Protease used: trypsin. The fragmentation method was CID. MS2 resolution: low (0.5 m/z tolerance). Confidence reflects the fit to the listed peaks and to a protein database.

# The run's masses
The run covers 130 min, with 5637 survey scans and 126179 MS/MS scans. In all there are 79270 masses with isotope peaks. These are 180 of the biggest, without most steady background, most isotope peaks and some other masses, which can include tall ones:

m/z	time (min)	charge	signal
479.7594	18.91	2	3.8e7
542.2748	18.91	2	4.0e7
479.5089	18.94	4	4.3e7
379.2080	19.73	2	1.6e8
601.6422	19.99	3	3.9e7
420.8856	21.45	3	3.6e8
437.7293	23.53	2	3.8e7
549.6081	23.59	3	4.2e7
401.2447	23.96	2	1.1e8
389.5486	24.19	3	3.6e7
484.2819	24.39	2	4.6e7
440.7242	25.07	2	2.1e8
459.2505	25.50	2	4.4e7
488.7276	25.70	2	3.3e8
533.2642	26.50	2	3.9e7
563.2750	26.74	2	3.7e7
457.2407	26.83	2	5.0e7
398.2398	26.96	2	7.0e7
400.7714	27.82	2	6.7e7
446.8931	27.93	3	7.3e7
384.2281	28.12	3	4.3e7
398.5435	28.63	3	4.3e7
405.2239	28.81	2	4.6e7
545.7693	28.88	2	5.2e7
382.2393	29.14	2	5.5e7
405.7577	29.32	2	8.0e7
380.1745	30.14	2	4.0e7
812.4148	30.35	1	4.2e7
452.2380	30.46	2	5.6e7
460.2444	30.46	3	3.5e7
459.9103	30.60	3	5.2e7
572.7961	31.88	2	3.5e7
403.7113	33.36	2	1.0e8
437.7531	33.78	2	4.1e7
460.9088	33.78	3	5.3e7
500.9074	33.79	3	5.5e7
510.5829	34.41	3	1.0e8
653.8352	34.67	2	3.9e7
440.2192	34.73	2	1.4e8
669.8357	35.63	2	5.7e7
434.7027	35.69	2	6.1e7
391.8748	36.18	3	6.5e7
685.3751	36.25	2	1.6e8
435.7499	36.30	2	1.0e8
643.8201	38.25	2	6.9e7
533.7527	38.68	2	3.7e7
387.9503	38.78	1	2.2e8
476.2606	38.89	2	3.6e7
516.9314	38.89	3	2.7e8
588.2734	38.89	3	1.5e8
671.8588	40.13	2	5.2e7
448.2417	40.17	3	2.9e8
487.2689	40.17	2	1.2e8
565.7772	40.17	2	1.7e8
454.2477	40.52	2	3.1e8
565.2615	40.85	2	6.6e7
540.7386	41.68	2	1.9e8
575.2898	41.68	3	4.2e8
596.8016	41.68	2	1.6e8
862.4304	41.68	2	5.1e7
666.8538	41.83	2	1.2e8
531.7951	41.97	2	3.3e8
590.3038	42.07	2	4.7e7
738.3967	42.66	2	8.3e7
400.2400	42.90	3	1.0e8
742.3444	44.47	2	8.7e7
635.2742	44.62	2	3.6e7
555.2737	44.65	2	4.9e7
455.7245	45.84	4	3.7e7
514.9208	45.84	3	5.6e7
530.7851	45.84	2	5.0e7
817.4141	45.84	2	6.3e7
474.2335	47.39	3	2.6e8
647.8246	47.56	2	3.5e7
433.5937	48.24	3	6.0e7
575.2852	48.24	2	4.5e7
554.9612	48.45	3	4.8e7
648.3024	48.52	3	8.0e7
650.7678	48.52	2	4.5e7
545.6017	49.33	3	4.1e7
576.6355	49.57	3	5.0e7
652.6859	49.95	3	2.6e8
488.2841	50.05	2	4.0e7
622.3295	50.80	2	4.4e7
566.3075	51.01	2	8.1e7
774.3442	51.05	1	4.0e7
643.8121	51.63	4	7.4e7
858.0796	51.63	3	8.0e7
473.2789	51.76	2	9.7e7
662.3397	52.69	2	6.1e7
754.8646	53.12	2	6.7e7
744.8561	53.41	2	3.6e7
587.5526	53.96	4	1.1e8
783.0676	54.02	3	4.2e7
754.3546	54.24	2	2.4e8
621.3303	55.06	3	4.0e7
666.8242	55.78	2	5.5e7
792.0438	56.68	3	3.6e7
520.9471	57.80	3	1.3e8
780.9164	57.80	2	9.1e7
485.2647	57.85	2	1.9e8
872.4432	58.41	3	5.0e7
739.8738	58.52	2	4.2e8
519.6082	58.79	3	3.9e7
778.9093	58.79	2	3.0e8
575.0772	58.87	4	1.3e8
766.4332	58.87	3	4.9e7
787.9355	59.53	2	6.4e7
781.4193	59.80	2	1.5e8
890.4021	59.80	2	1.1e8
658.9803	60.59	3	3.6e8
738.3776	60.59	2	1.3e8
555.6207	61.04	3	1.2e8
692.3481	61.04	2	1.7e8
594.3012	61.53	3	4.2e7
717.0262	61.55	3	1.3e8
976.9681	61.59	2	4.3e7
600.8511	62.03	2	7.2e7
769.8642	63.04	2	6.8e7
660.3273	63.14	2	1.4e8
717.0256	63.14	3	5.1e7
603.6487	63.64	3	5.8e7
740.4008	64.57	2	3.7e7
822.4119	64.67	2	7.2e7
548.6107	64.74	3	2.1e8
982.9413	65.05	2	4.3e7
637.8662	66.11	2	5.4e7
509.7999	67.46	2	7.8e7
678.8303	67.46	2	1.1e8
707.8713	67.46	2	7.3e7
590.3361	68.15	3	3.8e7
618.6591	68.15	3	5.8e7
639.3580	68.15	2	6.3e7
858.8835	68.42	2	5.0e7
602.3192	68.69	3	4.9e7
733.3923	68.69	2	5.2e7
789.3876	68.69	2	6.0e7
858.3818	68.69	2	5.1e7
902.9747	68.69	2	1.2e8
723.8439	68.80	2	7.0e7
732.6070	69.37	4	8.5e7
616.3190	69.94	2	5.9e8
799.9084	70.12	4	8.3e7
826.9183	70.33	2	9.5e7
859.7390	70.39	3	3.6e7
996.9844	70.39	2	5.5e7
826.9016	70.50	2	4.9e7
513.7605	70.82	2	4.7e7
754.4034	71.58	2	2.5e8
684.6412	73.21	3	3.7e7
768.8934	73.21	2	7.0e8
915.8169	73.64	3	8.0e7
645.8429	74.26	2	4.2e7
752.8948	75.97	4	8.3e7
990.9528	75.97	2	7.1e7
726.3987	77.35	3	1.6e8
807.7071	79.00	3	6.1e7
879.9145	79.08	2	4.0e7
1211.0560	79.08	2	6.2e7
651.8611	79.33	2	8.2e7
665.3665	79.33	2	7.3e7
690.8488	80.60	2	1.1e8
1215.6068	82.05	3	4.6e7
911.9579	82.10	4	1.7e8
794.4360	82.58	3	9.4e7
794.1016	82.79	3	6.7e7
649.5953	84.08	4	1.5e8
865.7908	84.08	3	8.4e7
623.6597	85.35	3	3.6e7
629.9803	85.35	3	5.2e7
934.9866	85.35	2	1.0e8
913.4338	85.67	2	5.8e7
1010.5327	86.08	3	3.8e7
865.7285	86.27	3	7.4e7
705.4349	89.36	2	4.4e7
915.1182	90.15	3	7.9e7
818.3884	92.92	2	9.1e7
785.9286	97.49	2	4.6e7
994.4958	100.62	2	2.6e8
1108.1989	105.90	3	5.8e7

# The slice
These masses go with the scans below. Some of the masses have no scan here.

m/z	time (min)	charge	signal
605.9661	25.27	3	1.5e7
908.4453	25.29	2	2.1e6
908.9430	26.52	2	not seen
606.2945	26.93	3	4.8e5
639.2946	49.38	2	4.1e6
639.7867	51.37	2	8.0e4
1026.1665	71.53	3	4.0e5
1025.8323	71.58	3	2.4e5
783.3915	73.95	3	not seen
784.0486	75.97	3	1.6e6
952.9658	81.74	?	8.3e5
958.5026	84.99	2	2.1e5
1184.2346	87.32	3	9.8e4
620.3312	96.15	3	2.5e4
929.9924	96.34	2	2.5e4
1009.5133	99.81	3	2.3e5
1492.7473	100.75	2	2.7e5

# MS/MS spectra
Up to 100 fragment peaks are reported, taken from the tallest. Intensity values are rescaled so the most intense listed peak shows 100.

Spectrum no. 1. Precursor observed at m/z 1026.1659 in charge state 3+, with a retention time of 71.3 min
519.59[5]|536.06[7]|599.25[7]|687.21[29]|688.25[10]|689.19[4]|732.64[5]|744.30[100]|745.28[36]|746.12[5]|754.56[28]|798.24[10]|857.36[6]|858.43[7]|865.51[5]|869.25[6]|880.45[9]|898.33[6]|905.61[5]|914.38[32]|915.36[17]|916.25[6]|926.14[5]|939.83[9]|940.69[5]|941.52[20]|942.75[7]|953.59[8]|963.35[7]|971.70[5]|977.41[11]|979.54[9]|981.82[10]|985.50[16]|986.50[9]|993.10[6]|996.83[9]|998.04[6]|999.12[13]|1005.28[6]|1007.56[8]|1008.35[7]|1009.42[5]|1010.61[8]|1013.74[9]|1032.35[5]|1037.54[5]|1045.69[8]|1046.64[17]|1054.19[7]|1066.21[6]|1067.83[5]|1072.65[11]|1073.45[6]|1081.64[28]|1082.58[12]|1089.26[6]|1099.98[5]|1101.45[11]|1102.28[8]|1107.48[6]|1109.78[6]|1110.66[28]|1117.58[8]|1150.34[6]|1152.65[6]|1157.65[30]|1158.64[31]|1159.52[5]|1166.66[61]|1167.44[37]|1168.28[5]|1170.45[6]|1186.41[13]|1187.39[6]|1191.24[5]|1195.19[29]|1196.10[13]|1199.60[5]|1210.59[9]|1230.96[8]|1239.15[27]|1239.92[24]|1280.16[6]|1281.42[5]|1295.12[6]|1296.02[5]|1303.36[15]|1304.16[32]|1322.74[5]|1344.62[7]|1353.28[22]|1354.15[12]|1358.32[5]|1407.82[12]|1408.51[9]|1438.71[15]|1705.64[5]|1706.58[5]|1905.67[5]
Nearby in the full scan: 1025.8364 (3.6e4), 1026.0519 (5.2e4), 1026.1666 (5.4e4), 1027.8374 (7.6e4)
Proposed peptide: VTGLVEGNEYEFHVMAENAAGIGPASGISR selected as M+1
Confidence: strong, 90%
Runners-up: none
What each peak is:
ion	m/z
y7	687.21
y8 +G	744.30
y9 +I	857.36
y10 +G	914.38
y11 +A	985.50
y13 +NA	1170.45
y20(2+)	1007.56
y23(2+) +NEY	1210.59
y24(2+) +G	1239.15
y25(2+) +E	1303.36
y26(2+) +V	1353.28
b6	599.25
b15	1705.64
b17 +AE	1905.67
b17(2+)	953.59
b18(2+) +N	1010.61
b20(2+) +AA	1081.64
b22(2+) +GI	1166.66
b23(2+) +G	1195.19
b26(2+) +PAS	1322.74
b28(2+) +GI	1407.82
b20-H2O(2+)	1072.65
b22-H2O(2+)	1157.65
b21-NH3(2+) or b21-H2O(2+)	1101.45
b23-NH3(2+) or b23-H2O(2+)	1186.41
y7 M+1	688.25
y8 M+1	745.28
y10 M+1	915.36
y11 M+1	986.50
b15 M+1	1706.58

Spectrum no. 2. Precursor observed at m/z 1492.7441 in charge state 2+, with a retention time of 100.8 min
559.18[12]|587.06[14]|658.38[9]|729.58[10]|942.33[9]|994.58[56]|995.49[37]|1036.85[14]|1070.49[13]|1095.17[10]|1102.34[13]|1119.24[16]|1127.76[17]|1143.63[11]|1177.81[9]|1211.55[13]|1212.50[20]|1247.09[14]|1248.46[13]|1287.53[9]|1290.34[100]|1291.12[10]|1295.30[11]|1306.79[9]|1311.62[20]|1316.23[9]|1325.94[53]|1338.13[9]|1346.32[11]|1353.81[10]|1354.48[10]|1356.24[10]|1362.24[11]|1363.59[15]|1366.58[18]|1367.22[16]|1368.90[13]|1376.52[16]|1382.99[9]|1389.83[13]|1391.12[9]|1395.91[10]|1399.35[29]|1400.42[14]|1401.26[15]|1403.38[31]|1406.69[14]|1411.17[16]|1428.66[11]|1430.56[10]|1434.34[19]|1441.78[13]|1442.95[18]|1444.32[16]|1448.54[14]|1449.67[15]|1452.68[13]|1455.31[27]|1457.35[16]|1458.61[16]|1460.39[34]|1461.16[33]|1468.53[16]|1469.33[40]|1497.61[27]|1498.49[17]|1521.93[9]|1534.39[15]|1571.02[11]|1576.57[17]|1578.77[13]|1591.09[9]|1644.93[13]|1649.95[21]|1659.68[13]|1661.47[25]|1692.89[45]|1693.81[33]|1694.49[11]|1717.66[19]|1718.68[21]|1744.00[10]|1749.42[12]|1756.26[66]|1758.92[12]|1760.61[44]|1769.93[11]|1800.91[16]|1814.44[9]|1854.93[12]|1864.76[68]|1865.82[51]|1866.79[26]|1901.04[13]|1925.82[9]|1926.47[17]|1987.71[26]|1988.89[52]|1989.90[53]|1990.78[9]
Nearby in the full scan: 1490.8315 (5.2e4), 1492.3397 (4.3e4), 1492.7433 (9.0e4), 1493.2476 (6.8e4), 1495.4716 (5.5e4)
Proposed peptide: SVAFPC(cam)ISTGVFGYPNEEAAEVVLASLR selected as M+1
Confidence: very weak, 30%
Runners-up: SVAFPC(cam)ISTGVFGYPN(deam)EEAAEVVLASLR - very weak, 5%; another sequence or form - moderate, 65%
What each peak is (first sequence):
ion	m/z
y5	559.18
y6 +V	658.38
y14	1497.61
y17 +FGY	1864.76
y24(2+)	1290.34
y26(2+) +AF	1399.35
b12-H2O	1248.46
y14 M+1	1498.49
y17 M+1	1865.82

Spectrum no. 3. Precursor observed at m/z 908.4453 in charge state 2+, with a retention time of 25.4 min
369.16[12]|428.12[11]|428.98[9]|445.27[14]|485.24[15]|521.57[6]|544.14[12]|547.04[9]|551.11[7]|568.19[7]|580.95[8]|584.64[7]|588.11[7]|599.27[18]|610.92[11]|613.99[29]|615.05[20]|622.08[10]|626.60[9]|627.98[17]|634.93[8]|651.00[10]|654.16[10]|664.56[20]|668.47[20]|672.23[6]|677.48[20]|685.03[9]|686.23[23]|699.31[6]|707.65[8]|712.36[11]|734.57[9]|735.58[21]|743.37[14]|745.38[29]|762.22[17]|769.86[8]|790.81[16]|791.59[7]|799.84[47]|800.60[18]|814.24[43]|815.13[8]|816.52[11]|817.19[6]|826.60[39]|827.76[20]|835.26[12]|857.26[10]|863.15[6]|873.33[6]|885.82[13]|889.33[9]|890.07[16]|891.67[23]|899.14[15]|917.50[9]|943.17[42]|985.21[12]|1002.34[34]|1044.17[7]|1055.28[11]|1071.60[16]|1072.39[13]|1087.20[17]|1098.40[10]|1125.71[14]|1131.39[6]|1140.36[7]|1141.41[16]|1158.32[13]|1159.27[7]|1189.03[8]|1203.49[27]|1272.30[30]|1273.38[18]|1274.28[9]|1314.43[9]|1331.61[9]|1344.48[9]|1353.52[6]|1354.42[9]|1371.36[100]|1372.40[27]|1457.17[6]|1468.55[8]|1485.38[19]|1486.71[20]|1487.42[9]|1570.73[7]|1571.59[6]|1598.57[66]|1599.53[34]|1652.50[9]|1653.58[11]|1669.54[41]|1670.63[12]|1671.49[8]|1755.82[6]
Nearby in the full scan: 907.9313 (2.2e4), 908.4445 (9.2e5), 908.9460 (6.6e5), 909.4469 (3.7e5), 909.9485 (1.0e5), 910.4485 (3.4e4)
Proposed peptide: RQAEEAEEQSNVNLAK
Confidence: very strong, 99%
Runners-up: none
What each peak is:
ion	m/z
y5	544.14
y8 +QSN	873.33
y9 +E	1002.34
y10 +E	1131.39
b5	613.99
b6 +A	685.03
b7 +E	814.24
b8 +E	943.17
b10 +QS	1158.32
b11 +N	1272.30
b12 +V	1371.36
b12(2+)	686.23
b13 +N	1485.38
b14 +L	1598.57
b14(2+)	799.84
b15 +A	1669.54
y12-NH3	1314.43
b10-H2O	1140.36
b12-H2O	1353.52
b12-NH3	1354.42
b15-NH3	1652.50
y4-NH3 or y8-H2O(2+)	428.12
parent-H2O(2+)	899.14
b7 M+1	815.13
b10 M+1	1159.27
b11 M+1	1273.38
b12 M+1	1372.40
b14 M+1	1599.53
b15 M+1	1670.63

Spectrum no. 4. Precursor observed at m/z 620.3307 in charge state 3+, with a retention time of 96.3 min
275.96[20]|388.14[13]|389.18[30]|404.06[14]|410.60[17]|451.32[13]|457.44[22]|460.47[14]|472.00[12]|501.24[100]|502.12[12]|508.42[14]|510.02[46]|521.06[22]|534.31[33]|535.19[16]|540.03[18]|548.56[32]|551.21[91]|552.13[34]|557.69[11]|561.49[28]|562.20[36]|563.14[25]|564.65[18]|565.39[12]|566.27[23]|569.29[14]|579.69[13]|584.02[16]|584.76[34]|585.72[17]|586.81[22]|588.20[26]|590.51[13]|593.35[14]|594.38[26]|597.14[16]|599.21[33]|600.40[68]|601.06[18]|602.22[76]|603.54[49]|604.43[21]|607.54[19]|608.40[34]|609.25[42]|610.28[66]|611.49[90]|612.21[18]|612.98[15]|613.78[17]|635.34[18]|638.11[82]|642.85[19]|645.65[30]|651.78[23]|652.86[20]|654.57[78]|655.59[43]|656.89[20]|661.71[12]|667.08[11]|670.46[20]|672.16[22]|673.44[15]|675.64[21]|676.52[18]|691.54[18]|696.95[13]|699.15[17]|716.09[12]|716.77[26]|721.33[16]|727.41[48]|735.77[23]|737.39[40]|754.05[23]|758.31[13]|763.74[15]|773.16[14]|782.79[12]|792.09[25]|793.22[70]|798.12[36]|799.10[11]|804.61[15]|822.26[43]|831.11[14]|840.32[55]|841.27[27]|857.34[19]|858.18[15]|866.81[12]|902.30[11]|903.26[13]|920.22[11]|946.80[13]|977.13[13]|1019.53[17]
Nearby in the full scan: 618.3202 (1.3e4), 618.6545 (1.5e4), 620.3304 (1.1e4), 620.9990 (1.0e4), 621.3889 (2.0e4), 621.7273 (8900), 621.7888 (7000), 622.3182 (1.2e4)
Proposed peptide: FQIPSVFTVCVSYLQK
Confidence: very strong, 99%
Runners-up: none
What each peak is:
ion	m/z
y3 +LQK	388.14
y4 +Y	551.21
y5 +S	638.11
y6 +V	737.39
y7 +C	840.32
y10(2+) +FTV	594.38
y13(2+) +PSV	735.77
b2 +FQ	275.96
b3 +I	389.18
b6 +PSV	672.16
b9 +FTV	1019.53
b9(2+)	510.02
b10(2+) +C	562.20
b11(2+) +V	611.49
b12(2+) +S	654.57
b14(2+) +YL	793.22
b9-H2O(2+)	501.24
y4 M+1	552.13
y7 M+1	841.27

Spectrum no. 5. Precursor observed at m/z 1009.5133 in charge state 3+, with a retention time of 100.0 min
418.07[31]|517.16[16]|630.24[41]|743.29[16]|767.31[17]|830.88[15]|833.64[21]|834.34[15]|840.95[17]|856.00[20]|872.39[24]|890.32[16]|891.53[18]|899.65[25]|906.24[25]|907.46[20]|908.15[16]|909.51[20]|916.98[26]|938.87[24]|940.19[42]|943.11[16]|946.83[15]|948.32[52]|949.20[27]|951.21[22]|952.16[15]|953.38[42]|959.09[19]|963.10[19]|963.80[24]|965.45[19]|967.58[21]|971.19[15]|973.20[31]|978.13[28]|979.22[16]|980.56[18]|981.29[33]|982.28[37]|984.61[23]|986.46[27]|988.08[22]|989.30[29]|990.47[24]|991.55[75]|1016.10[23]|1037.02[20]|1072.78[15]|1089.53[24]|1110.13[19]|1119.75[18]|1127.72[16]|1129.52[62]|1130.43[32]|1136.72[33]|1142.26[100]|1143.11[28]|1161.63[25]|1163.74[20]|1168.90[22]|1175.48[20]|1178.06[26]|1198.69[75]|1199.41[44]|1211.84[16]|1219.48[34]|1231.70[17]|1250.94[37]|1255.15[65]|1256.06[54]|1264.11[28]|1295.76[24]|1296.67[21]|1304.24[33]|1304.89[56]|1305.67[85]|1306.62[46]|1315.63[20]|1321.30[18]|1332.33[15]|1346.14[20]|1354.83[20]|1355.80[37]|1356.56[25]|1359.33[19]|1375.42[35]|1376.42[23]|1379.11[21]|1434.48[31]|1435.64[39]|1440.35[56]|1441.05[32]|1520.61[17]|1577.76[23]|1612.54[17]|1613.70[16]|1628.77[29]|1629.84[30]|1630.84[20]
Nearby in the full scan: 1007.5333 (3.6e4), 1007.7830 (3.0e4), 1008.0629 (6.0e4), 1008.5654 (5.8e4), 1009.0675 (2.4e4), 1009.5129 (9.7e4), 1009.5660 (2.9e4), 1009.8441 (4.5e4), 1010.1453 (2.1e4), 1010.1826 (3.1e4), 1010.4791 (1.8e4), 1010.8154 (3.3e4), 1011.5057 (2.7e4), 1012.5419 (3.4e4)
Proposed peptide: EYMVISWKPPLDDGGSEITNYIIEKK selected as M+1
Confidence: moderate, 70%
Runners-up: QFAPIHAEAPEFIEMSVEQEILVTGIK - very weak, 15%; another sequence or form - very weak, 15%
What each peak is (first sequence):
ion	m/z
y5	630.24
y10	1250.94
y17(2+)	946.83
b7	909.51
b10 +KPP	1231.70
b17(2+)	953.38
b21(2+)	1198.69
b22(2+) +I	1255.15
b25(2+) +IEK	1440.35
y4 or y14-H2O(3+)	517.16

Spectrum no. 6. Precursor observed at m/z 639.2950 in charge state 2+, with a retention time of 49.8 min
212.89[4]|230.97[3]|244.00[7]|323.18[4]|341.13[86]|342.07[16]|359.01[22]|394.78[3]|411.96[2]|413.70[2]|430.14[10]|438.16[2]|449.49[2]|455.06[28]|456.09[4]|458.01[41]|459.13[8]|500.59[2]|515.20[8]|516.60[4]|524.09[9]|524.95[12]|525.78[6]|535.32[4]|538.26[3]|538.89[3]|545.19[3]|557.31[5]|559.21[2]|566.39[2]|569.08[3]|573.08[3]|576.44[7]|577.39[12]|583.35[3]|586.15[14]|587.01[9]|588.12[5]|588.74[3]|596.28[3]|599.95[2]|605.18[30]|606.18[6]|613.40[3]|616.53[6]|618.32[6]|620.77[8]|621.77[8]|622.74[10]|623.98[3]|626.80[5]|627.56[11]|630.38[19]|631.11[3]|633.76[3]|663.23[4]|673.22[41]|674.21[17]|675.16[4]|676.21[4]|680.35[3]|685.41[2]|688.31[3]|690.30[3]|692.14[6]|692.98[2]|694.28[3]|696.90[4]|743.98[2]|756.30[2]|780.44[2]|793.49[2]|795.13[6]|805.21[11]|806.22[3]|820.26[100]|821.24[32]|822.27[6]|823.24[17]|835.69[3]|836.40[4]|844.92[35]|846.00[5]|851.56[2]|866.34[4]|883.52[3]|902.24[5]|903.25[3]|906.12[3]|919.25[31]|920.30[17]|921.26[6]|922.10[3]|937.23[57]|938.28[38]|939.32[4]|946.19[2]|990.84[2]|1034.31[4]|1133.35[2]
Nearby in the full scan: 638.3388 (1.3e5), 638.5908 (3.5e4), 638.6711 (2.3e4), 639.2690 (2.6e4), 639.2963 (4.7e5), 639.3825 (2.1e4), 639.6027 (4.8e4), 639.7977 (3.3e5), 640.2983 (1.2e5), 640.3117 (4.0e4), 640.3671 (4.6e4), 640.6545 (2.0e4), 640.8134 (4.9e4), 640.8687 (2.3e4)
Proposed peptide: DDQVFSMNPPK
Confidence: very strong, 99%
Runners-up: none
What each peak is:
ion	m/z
y2 +PK	244.00
y3 +P	341.13
y4 +N	455.06
y5 +M	586.15
y6 +S	673.22
y7 +F	820.26
y8 +V	919.25
y9(2+) +Q	524.09
b2 +DD	230.97
b3 +Q	359.01
b4 +V	458.01
b5 +F	605.18
b6 +S	692.14
b7 +M	823.24
b8 +N	937.23
b9 +P	1034.31
b2-H2O	212.89
b7-H2O	805.21
a4	430.14
parent-H2O(2+)	630.38
y4 M+1	456.09
b4 M+1	459.13
b5 M+1	606.18
y6 M+1	674.21
b6 M+1	692.98
y7 M+1	821.24
y8 M+1	920.30
b8 M+1	938.28

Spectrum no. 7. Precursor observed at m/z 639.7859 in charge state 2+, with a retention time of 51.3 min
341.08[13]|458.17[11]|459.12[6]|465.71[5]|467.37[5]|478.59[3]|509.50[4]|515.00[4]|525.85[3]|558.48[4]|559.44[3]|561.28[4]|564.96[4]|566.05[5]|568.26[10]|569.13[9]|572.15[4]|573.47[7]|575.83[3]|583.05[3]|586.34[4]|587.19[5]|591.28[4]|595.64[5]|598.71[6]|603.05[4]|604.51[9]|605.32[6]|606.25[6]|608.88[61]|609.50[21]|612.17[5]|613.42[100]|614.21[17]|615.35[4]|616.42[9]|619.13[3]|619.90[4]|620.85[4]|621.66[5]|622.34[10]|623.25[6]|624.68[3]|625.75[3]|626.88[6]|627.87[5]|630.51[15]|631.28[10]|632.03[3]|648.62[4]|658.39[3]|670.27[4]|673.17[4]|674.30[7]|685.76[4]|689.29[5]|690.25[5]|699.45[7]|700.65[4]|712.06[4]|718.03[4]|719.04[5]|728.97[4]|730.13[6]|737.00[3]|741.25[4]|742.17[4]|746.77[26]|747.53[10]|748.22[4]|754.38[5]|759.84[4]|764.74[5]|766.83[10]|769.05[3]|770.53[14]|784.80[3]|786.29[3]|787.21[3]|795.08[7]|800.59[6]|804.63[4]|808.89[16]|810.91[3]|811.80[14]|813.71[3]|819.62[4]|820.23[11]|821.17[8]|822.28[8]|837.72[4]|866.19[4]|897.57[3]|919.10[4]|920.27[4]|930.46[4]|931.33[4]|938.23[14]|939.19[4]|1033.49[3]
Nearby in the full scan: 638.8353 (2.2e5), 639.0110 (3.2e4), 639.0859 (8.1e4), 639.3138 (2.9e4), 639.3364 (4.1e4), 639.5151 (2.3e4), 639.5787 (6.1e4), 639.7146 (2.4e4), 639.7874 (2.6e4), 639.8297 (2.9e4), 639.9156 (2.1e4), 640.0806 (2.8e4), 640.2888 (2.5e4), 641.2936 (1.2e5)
Proposed peptide: none found

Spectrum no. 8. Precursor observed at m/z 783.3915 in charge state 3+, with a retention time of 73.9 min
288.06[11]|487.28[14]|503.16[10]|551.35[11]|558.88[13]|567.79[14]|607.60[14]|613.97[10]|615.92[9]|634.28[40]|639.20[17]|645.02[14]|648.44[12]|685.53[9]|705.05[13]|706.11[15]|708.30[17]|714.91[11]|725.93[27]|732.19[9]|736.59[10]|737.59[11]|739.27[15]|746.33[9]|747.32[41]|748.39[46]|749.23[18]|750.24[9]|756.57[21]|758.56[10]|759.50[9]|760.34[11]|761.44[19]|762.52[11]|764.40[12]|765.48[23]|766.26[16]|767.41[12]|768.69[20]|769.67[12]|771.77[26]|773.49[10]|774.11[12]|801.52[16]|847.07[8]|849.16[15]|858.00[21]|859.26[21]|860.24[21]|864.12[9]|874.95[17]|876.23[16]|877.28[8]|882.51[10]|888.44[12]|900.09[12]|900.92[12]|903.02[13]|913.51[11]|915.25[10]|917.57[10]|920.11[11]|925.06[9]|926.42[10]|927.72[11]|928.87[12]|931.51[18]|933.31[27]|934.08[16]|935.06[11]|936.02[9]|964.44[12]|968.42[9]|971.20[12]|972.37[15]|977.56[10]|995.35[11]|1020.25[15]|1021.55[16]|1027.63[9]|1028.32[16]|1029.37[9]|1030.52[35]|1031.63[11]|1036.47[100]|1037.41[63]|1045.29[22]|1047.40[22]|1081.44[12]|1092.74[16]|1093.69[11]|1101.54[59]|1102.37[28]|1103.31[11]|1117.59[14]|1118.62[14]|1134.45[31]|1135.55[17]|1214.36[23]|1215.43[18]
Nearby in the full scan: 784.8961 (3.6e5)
Proposed peptide: IYDMDKDGYISNGELFQVLK
Confidence: very strong, 99%
Runners-up: none
What each peak is:
ion	m/z
y4	487.28
y5 +F	634.28
y6 +L	747.32
y8 +GE	933.31
y9 +N	1047.40
y10 +S	1134.45
y10(2+)	567.79
y16(2+)	913.51
y18(2+) +DM	1036.47
b10	1214.36
b10(2+)	607.60
b12(2+) +SN	708.30
b15(2+) +GEL	858.00
b16(2+) +F	931.51
b17(2+) +Q	995.35
b19(2+) +VL	1101.54
y10 M+1	1135.55
b10 M+1	1215.43

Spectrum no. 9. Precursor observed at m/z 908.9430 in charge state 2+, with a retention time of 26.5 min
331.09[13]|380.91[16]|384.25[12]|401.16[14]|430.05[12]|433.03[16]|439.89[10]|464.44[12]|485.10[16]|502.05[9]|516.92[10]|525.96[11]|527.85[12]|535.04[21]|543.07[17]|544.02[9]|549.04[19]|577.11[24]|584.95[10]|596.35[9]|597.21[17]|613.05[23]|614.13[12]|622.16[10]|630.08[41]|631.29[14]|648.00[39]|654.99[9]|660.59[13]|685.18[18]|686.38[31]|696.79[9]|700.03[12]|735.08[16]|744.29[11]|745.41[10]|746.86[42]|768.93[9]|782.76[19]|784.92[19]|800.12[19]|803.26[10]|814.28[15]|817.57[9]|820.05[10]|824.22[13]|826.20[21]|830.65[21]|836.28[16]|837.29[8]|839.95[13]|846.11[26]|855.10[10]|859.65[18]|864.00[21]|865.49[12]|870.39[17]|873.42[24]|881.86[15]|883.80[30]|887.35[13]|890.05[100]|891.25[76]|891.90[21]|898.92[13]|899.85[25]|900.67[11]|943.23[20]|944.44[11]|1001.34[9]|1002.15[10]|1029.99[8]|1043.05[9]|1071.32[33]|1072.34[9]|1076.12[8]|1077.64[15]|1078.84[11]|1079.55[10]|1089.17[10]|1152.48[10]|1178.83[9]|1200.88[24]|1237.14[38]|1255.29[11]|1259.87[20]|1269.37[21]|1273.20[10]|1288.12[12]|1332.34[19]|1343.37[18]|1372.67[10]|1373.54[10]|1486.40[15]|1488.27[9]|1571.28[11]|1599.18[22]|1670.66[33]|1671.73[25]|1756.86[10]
Proposed peptide: RQAEEAEEQSNVNLAK selected as M+1
Confidence: very weak, 30%
Runners-up: RQAEEAEEQ(deam)SNVNLAK - very weak, 20%; RQAEEAEEQSN(deam)VNLAK - very weak, 10%; another sequence or form - weak, 40%
What each peak is (first sequence):
ion	m/z
y3 +LAK	331.09
y8	873.42
b4	485.10
b6 +EA	685.18
b7 +E	814.28
b8 +E	943.23
b9 +Q	1071.32
b12(2+) +SNV	686.38
b5-NH3	597.21
b9 M+1	1072.34

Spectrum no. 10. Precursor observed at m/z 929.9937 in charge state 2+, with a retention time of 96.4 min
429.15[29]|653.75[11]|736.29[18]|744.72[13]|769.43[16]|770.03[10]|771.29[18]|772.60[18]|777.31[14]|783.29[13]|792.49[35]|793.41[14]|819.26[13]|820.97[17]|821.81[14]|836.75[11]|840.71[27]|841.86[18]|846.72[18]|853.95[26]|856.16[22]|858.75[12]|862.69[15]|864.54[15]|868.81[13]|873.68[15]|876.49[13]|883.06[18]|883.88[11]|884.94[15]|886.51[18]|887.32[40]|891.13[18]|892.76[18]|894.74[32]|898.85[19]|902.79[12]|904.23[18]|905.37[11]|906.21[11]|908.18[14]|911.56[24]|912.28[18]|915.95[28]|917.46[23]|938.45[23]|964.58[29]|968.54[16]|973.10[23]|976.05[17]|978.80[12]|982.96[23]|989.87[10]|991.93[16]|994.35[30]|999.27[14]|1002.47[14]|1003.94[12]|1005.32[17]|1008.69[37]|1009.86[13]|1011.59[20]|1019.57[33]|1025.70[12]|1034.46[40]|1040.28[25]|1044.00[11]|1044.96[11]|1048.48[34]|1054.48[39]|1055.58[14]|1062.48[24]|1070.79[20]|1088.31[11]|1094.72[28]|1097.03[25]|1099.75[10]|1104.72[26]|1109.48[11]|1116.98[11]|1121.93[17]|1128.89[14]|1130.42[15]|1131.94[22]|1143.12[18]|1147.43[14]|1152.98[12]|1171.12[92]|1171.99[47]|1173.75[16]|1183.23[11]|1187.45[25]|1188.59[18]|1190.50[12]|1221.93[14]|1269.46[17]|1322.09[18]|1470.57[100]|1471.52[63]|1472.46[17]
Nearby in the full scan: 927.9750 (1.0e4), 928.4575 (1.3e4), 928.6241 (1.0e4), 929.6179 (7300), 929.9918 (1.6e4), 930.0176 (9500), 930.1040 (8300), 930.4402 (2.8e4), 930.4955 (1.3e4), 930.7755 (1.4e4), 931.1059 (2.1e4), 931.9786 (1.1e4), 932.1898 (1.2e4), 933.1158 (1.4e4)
Proposed peptide: FQIPSVFTVCVSYLQK
Confidence: strong, 95%
Runners-up: none
What each peak is:
ion	m/z
y9	1040.28
y10 +F	1187.45
y13 +PSV	1470.57
y14(2+) +I	792.49
b7	819.26
b9 +TV	1019.57
b9-NH3	1002.47
y10 M+1	1188.59

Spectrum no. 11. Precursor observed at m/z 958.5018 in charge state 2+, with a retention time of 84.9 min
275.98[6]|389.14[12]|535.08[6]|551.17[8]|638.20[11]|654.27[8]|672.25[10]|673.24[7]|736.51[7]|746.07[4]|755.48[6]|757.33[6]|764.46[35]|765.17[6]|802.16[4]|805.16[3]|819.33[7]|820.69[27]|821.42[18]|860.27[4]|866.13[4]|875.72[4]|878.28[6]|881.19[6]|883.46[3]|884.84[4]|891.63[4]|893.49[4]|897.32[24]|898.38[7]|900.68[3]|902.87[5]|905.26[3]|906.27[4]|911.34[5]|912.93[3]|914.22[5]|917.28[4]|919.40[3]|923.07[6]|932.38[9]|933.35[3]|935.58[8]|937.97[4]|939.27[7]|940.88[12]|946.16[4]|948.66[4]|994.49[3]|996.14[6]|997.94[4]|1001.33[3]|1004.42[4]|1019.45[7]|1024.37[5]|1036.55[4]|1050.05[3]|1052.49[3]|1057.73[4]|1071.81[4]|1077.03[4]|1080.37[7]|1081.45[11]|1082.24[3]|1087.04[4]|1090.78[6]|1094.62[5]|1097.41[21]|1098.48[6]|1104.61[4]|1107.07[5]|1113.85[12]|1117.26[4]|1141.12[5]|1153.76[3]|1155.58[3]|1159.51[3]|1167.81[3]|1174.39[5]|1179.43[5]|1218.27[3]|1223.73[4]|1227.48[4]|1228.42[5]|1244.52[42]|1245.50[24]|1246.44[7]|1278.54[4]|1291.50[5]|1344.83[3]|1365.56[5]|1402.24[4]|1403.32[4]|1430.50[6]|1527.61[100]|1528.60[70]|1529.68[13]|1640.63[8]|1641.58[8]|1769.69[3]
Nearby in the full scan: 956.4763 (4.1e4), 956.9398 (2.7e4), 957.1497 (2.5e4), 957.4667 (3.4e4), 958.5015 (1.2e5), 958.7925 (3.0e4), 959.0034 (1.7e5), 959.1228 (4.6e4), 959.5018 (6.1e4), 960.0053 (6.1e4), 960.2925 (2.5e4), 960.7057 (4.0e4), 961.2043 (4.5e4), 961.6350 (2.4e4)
Against scan 10, this peptide measures about 57.02 Da heavier. The peaks in common include scan 10's b7 and b9. Moved by the same mass, divided by the ion's charge: that scan's y9 to 1097.41, y10 to 1244.52, y13 to 1527.61, y14(2+) to 820.69.
Proposed peptide: FQIPSVFTVC(cam)VSYLQK
Confidence: very strong, 99%
Runners-up: none
What each peak is:
ion	m/z
y4	551.17
y5 +S	638.20
y7 +C(cam)V	897.32
y9 +TV	1097.41
y10 +F	1244.52
y12 +SV	1430.50
y13 +P	1527.61
y13(2+)	764.46
y14 +I	1640.63
y14(2+)	820.69
y15(2+) +Q	884.84
b2 +FQ	275.98
b3 +I	389.14
b6 +PSV	672.25
b7 +F	819.33
b9 +TV	1019.45
b10 +C(cam)	1179.43
b11 +V	1278.54
b12 +S	1365.56
b15 +YLQ	1769.69
y9-NH3	1080.37
y10-NH3	1227.48
b6-H2O	654.27
b9-H2O	1001.33
y7 M+1	898.38
y9 M+1	1098.48
y10 M+1	1245.50
y14 M+1	1641.58

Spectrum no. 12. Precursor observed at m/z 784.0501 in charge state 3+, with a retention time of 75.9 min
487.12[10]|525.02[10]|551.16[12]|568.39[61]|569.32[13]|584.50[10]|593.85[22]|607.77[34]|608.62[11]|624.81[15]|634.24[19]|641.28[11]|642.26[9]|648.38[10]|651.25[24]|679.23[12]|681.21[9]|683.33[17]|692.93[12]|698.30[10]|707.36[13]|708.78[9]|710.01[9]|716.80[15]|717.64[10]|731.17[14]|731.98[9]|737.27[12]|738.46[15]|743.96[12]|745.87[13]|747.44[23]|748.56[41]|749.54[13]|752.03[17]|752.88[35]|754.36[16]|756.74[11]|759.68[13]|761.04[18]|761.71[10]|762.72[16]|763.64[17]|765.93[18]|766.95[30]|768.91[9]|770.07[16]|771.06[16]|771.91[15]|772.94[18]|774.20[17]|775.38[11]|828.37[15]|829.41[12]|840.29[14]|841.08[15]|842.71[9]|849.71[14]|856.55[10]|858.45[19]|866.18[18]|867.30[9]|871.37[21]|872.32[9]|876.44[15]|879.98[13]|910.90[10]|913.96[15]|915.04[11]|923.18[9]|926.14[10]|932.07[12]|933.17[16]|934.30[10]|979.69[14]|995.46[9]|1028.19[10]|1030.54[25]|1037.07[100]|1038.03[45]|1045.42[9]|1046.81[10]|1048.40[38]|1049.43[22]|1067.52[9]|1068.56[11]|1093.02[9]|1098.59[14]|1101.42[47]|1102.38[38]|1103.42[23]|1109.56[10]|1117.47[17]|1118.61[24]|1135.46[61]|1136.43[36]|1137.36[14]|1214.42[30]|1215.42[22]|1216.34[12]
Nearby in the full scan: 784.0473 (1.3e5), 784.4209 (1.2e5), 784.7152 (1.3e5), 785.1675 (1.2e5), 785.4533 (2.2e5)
Proposed peptide: IYDMDKDGYISN(deam)GELFQVLK selected as M+1
Confidence: strong, 90%
Runners-up: none
What each peak is:
ion	m/z
y4	487.12
y5 +F	634.24
y6 +L	747.44
y7 +E	876.44
y9 +N(deam)G	1048.40
y10 +S	1135.46
y10(2+)	568.39
y11(2+) +I	624.81
y15(2+)	856.55
y16(2+) +D	913.96
y18(2+) +DM	1037.07
y19(2+) +Y	1118.61
b9	1101.42
b10 +I	1214.42
b10(2+)	607.77
b11(2+) +S	651.25
b12(2+) +N(deam)	708.78
b13(2+) +G	737.27
b16(2+) +ELF	932.07
b18(2+) +QV	1045.42
b15(2+) or y7-H2O	858.45
y9 M+1	1049.43
b9 M+1	1102.38
y10 M+1	1136.43
b10 M+1	1215.42

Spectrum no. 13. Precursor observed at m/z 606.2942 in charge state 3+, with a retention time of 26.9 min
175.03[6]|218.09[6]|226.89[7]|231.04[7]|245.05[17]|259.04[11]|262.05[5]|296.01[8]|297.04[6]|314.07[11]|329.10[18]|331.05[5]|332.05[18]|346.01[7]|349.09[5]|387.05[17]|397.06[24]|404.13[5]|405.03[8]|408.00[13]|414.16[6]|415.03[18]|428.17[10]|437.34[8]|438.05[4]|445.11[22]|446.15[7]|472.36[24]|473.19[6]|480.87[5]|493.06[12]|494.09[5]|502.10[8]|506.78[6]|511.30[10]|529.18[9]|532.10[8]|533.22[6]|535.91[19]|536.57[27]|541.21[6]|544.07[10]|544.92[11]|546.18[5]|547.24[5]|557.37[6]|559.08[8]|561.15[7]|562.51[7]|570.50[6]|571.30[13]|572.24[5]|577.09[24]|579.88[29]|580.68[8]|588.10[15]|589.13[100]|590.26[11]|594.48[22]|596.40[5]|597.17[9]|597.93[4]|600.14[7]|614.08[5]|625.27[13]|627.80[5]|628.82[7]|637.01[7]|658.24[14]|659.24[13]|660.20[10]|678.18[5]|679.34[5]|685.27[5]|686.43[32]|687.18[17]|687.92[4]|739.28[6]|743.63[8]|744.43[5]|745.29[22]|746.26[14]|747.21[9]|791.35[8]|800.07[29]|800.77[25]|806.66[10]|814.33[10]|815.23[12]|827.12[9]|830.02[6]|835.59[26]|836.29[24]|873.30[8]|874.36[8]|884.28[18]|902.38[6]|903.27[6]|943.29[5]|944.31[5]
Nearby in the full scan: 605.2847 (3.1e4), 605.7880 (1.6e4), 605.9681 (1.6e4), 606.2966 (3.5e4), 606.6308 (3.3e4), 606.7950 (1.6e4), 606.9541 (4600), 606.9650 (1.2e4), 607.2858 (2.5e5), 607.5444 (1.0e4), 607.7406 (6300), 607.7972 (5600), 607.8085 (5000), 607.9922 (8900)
Proposed peptide: RQAEEAEEQSN(deam)VNLAK
Confidence: weak, 40%
Runners-up: RQAEEAEEQSNVN(deam)LAK - very weak, 30%; RQAEEAEEQ(deam)SNVNLAK - very weak, 20%
What each peak is (first sequence):
ion	m/z
y2 +AK	218.09
y4 +NL	445.11
y8	874.36
b6	685.27
b7 +E	814.33
b8 +E	943.29
b8(2+)	472.36
b9(2+) +Q	536.57
b10(2+) +S	579.88
b12(2+) +N(deam)V	686.43
b5-NH3	597.17
y4 M+1	446.15

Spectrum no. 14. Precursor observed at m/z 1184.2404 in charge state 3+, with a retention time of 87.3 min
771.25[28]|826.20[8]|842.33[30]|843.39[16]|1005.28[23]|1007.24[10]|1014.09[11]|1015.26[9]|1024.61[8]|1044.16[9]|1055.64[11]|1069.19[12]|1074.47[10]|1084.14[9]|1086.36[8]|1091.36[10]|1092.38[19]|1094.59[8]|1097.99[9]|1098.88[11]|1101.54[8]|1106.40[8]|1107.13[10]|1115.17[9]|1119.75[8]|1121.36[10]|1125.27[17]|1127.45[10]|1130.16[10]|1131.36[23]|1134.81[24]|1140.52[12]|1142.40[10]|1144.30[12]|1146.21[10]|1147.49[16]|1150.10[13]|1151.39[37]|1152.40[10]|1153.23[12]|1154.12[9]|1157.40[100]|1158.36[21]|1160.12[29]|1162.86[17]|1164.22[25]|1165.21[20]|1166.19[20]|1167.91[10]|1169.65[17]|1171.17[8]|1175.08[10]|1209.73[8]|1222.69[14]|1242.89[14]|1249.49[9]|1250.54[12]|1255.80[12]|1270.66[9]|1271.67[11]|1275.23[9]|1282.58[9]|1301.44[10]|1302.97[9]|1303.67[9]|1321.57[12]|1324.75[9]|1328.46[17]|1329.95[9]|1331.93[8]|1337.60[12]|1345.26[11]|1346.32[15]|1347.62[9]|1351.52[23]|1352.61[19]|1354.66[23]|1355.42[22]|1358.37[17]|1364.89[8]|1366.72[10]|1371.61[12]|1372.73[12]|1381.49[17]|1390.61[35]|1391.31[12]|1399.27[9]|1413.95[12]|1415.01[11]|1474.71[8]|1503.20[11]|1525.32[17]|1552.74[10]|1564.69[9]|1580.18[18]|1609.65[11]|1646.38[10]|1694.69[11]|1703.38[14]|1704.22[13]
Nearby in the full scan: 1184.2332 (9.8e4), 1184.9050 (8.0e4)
Proposed peptide: M(ox)FIIDKVDGDVC(cam)SLNEFSITGSTYAPEGEVLK
Confidence: weak, 55%
Runners-up: MFILDKVEGDTC(cam)SLNEFSITGSTYAPIGEVQ(deam)K - very weak, 25%; another sequence or form - very weak, 20%
What each peak is (first sequence):
ion	m/z
y7	771.25
y8 +A	842.33
y9 +Y	1005.28
y10 +T	1106.40
y12 +GS	1250.54
y13 +T	1351.52
b11	1249.49
b14 +C(cam)SL	1609.65
b18(2+)	1044.16
b25(2+)	1390.61
b30(2+)	1646.38
y21(2+) or b20(2+)	1151.39
y8 M+1	843.39
y13 M+1	1352.61

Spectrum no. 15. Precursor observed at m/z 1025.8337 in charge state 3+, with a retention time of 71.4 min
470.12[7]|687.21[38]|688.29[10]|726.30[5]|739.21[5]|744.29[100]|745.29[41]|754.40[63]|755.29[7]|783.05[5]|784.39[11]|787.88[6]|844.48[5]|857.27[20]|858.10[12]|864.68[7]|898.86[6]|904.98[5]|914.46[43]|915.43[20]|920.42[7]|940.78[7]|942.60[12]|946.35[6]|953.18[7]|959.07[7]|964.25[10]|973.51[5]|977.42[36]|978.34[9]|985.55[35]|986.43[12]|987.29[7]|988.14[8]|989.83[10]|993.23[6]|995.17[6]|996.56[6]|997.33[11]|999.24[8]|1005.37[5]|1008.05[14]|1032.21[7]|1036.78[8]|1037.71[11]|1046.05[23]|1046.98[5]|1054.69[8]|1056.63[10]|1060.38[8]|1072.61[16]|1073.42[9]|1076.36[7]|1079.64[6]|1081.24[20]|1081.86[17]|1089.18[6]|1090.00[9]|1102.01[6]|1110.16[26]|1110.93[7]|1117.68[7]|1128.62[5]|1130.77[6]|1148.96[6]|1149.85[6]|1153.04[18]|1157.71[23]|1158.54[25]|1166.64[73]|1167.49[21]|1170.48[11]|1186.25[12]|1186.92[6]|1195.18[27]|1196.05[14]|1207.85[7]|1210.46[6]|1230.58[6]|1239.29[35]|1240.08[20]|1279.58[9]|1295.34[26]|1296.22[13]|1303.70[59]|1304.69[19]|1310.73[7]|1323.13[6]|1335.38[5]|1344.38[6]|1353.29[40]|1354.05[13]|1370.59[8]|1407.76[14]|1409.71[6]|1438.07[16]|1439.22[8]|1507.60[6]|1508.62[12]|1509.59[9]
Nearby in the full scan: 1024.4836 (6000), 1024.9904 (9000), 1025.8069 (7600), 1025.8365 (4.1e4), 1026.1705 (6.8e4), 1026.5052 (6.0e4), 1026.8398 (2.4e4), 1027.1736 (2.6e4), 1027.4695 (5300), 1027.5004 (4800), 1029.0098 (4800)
Proposed peptide: VTGLVEGNEYEFHVMAENAAGIGPASGISR
Confidence: very strong, 99%
Runners-up: none
What each peak is:
ion	m/z
y7	687.21
y8 +G	744.29
y9 +I	857.27
y10 +G	914.46
y11 +A	985.55
y12 +A	1056.63
y13 +N	1170.48
y15 +AE	1370.59
y21(2+)	1089.18
y23(2+) +NE	1210.46
y24(2+) +G	1239.29
y25(2+) +E	1303.70
y26(2+) +V	1353.29
y27(2+) +L	1409.71
y28(2+) +G	1438.07
b5	470.12
b19(2+)	1046.05
b20(2+) +A	1081.86
b21(2+) +G	1110.16
b22(2+) +I	1166.64
b23(2+) +G	1195.18
b25(2+) +PA	1279.58
b28(2+) +SGI	1407.76
b20-H2O(2+)	1072.61
y7 M+1	688.29
y8 M+1	745.29
y9 M+1	858.10
y10 M+1	915.43
y11 M+1	986.43

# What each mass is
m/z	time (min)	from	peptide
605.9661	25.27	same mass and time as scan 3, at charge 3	RQAEEAEEQSNVNLAK
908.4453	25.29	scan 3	RQAEEAEEQSNVNLAK
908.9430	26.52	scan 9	RQAEEAEEQSNVNLAK selected as M+1 (only a guess)
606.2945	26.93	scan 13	RQAEEAEEQSN(deam)VNLAK (site uncertain)
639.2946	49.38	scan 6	DDQVFSMNPPK
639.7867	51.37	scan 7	not assigned
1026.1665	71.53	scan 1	VTGLVEGNEYEFHVMAENAAGIGPASGISR selected as M+1
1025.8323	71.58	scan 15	VTGLVEGNEYEFHVMAENAAGIGPASGISR
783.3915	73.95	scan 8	IYDMDKDGYISNGELFQVLK
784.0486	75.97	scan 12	IYDMDKDGYISN(deam)GELFQVLK selected as M+1
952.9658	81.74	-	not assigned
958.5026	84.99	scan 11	FQIPSVFTVC(cam)VSYLQK
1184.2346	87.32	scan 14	M(ox)FIIDKVDGDVC(cam)SLNEFSITGSTYAPEGEVLK (uncertain)
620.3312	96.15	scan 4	FQIPSVFTVCVSYLQK
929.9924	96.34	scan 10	FQIPSVFTVCVSYLQK
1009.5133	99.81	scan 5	EYMVISWKPPLDDGGSEITNYIIEKK selected as M+1 (uncertain)
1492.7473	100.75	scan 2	SVAFPC(cam)ISTGVFGYPNEEAAEVVLASLR selected as M+1 (only a guess)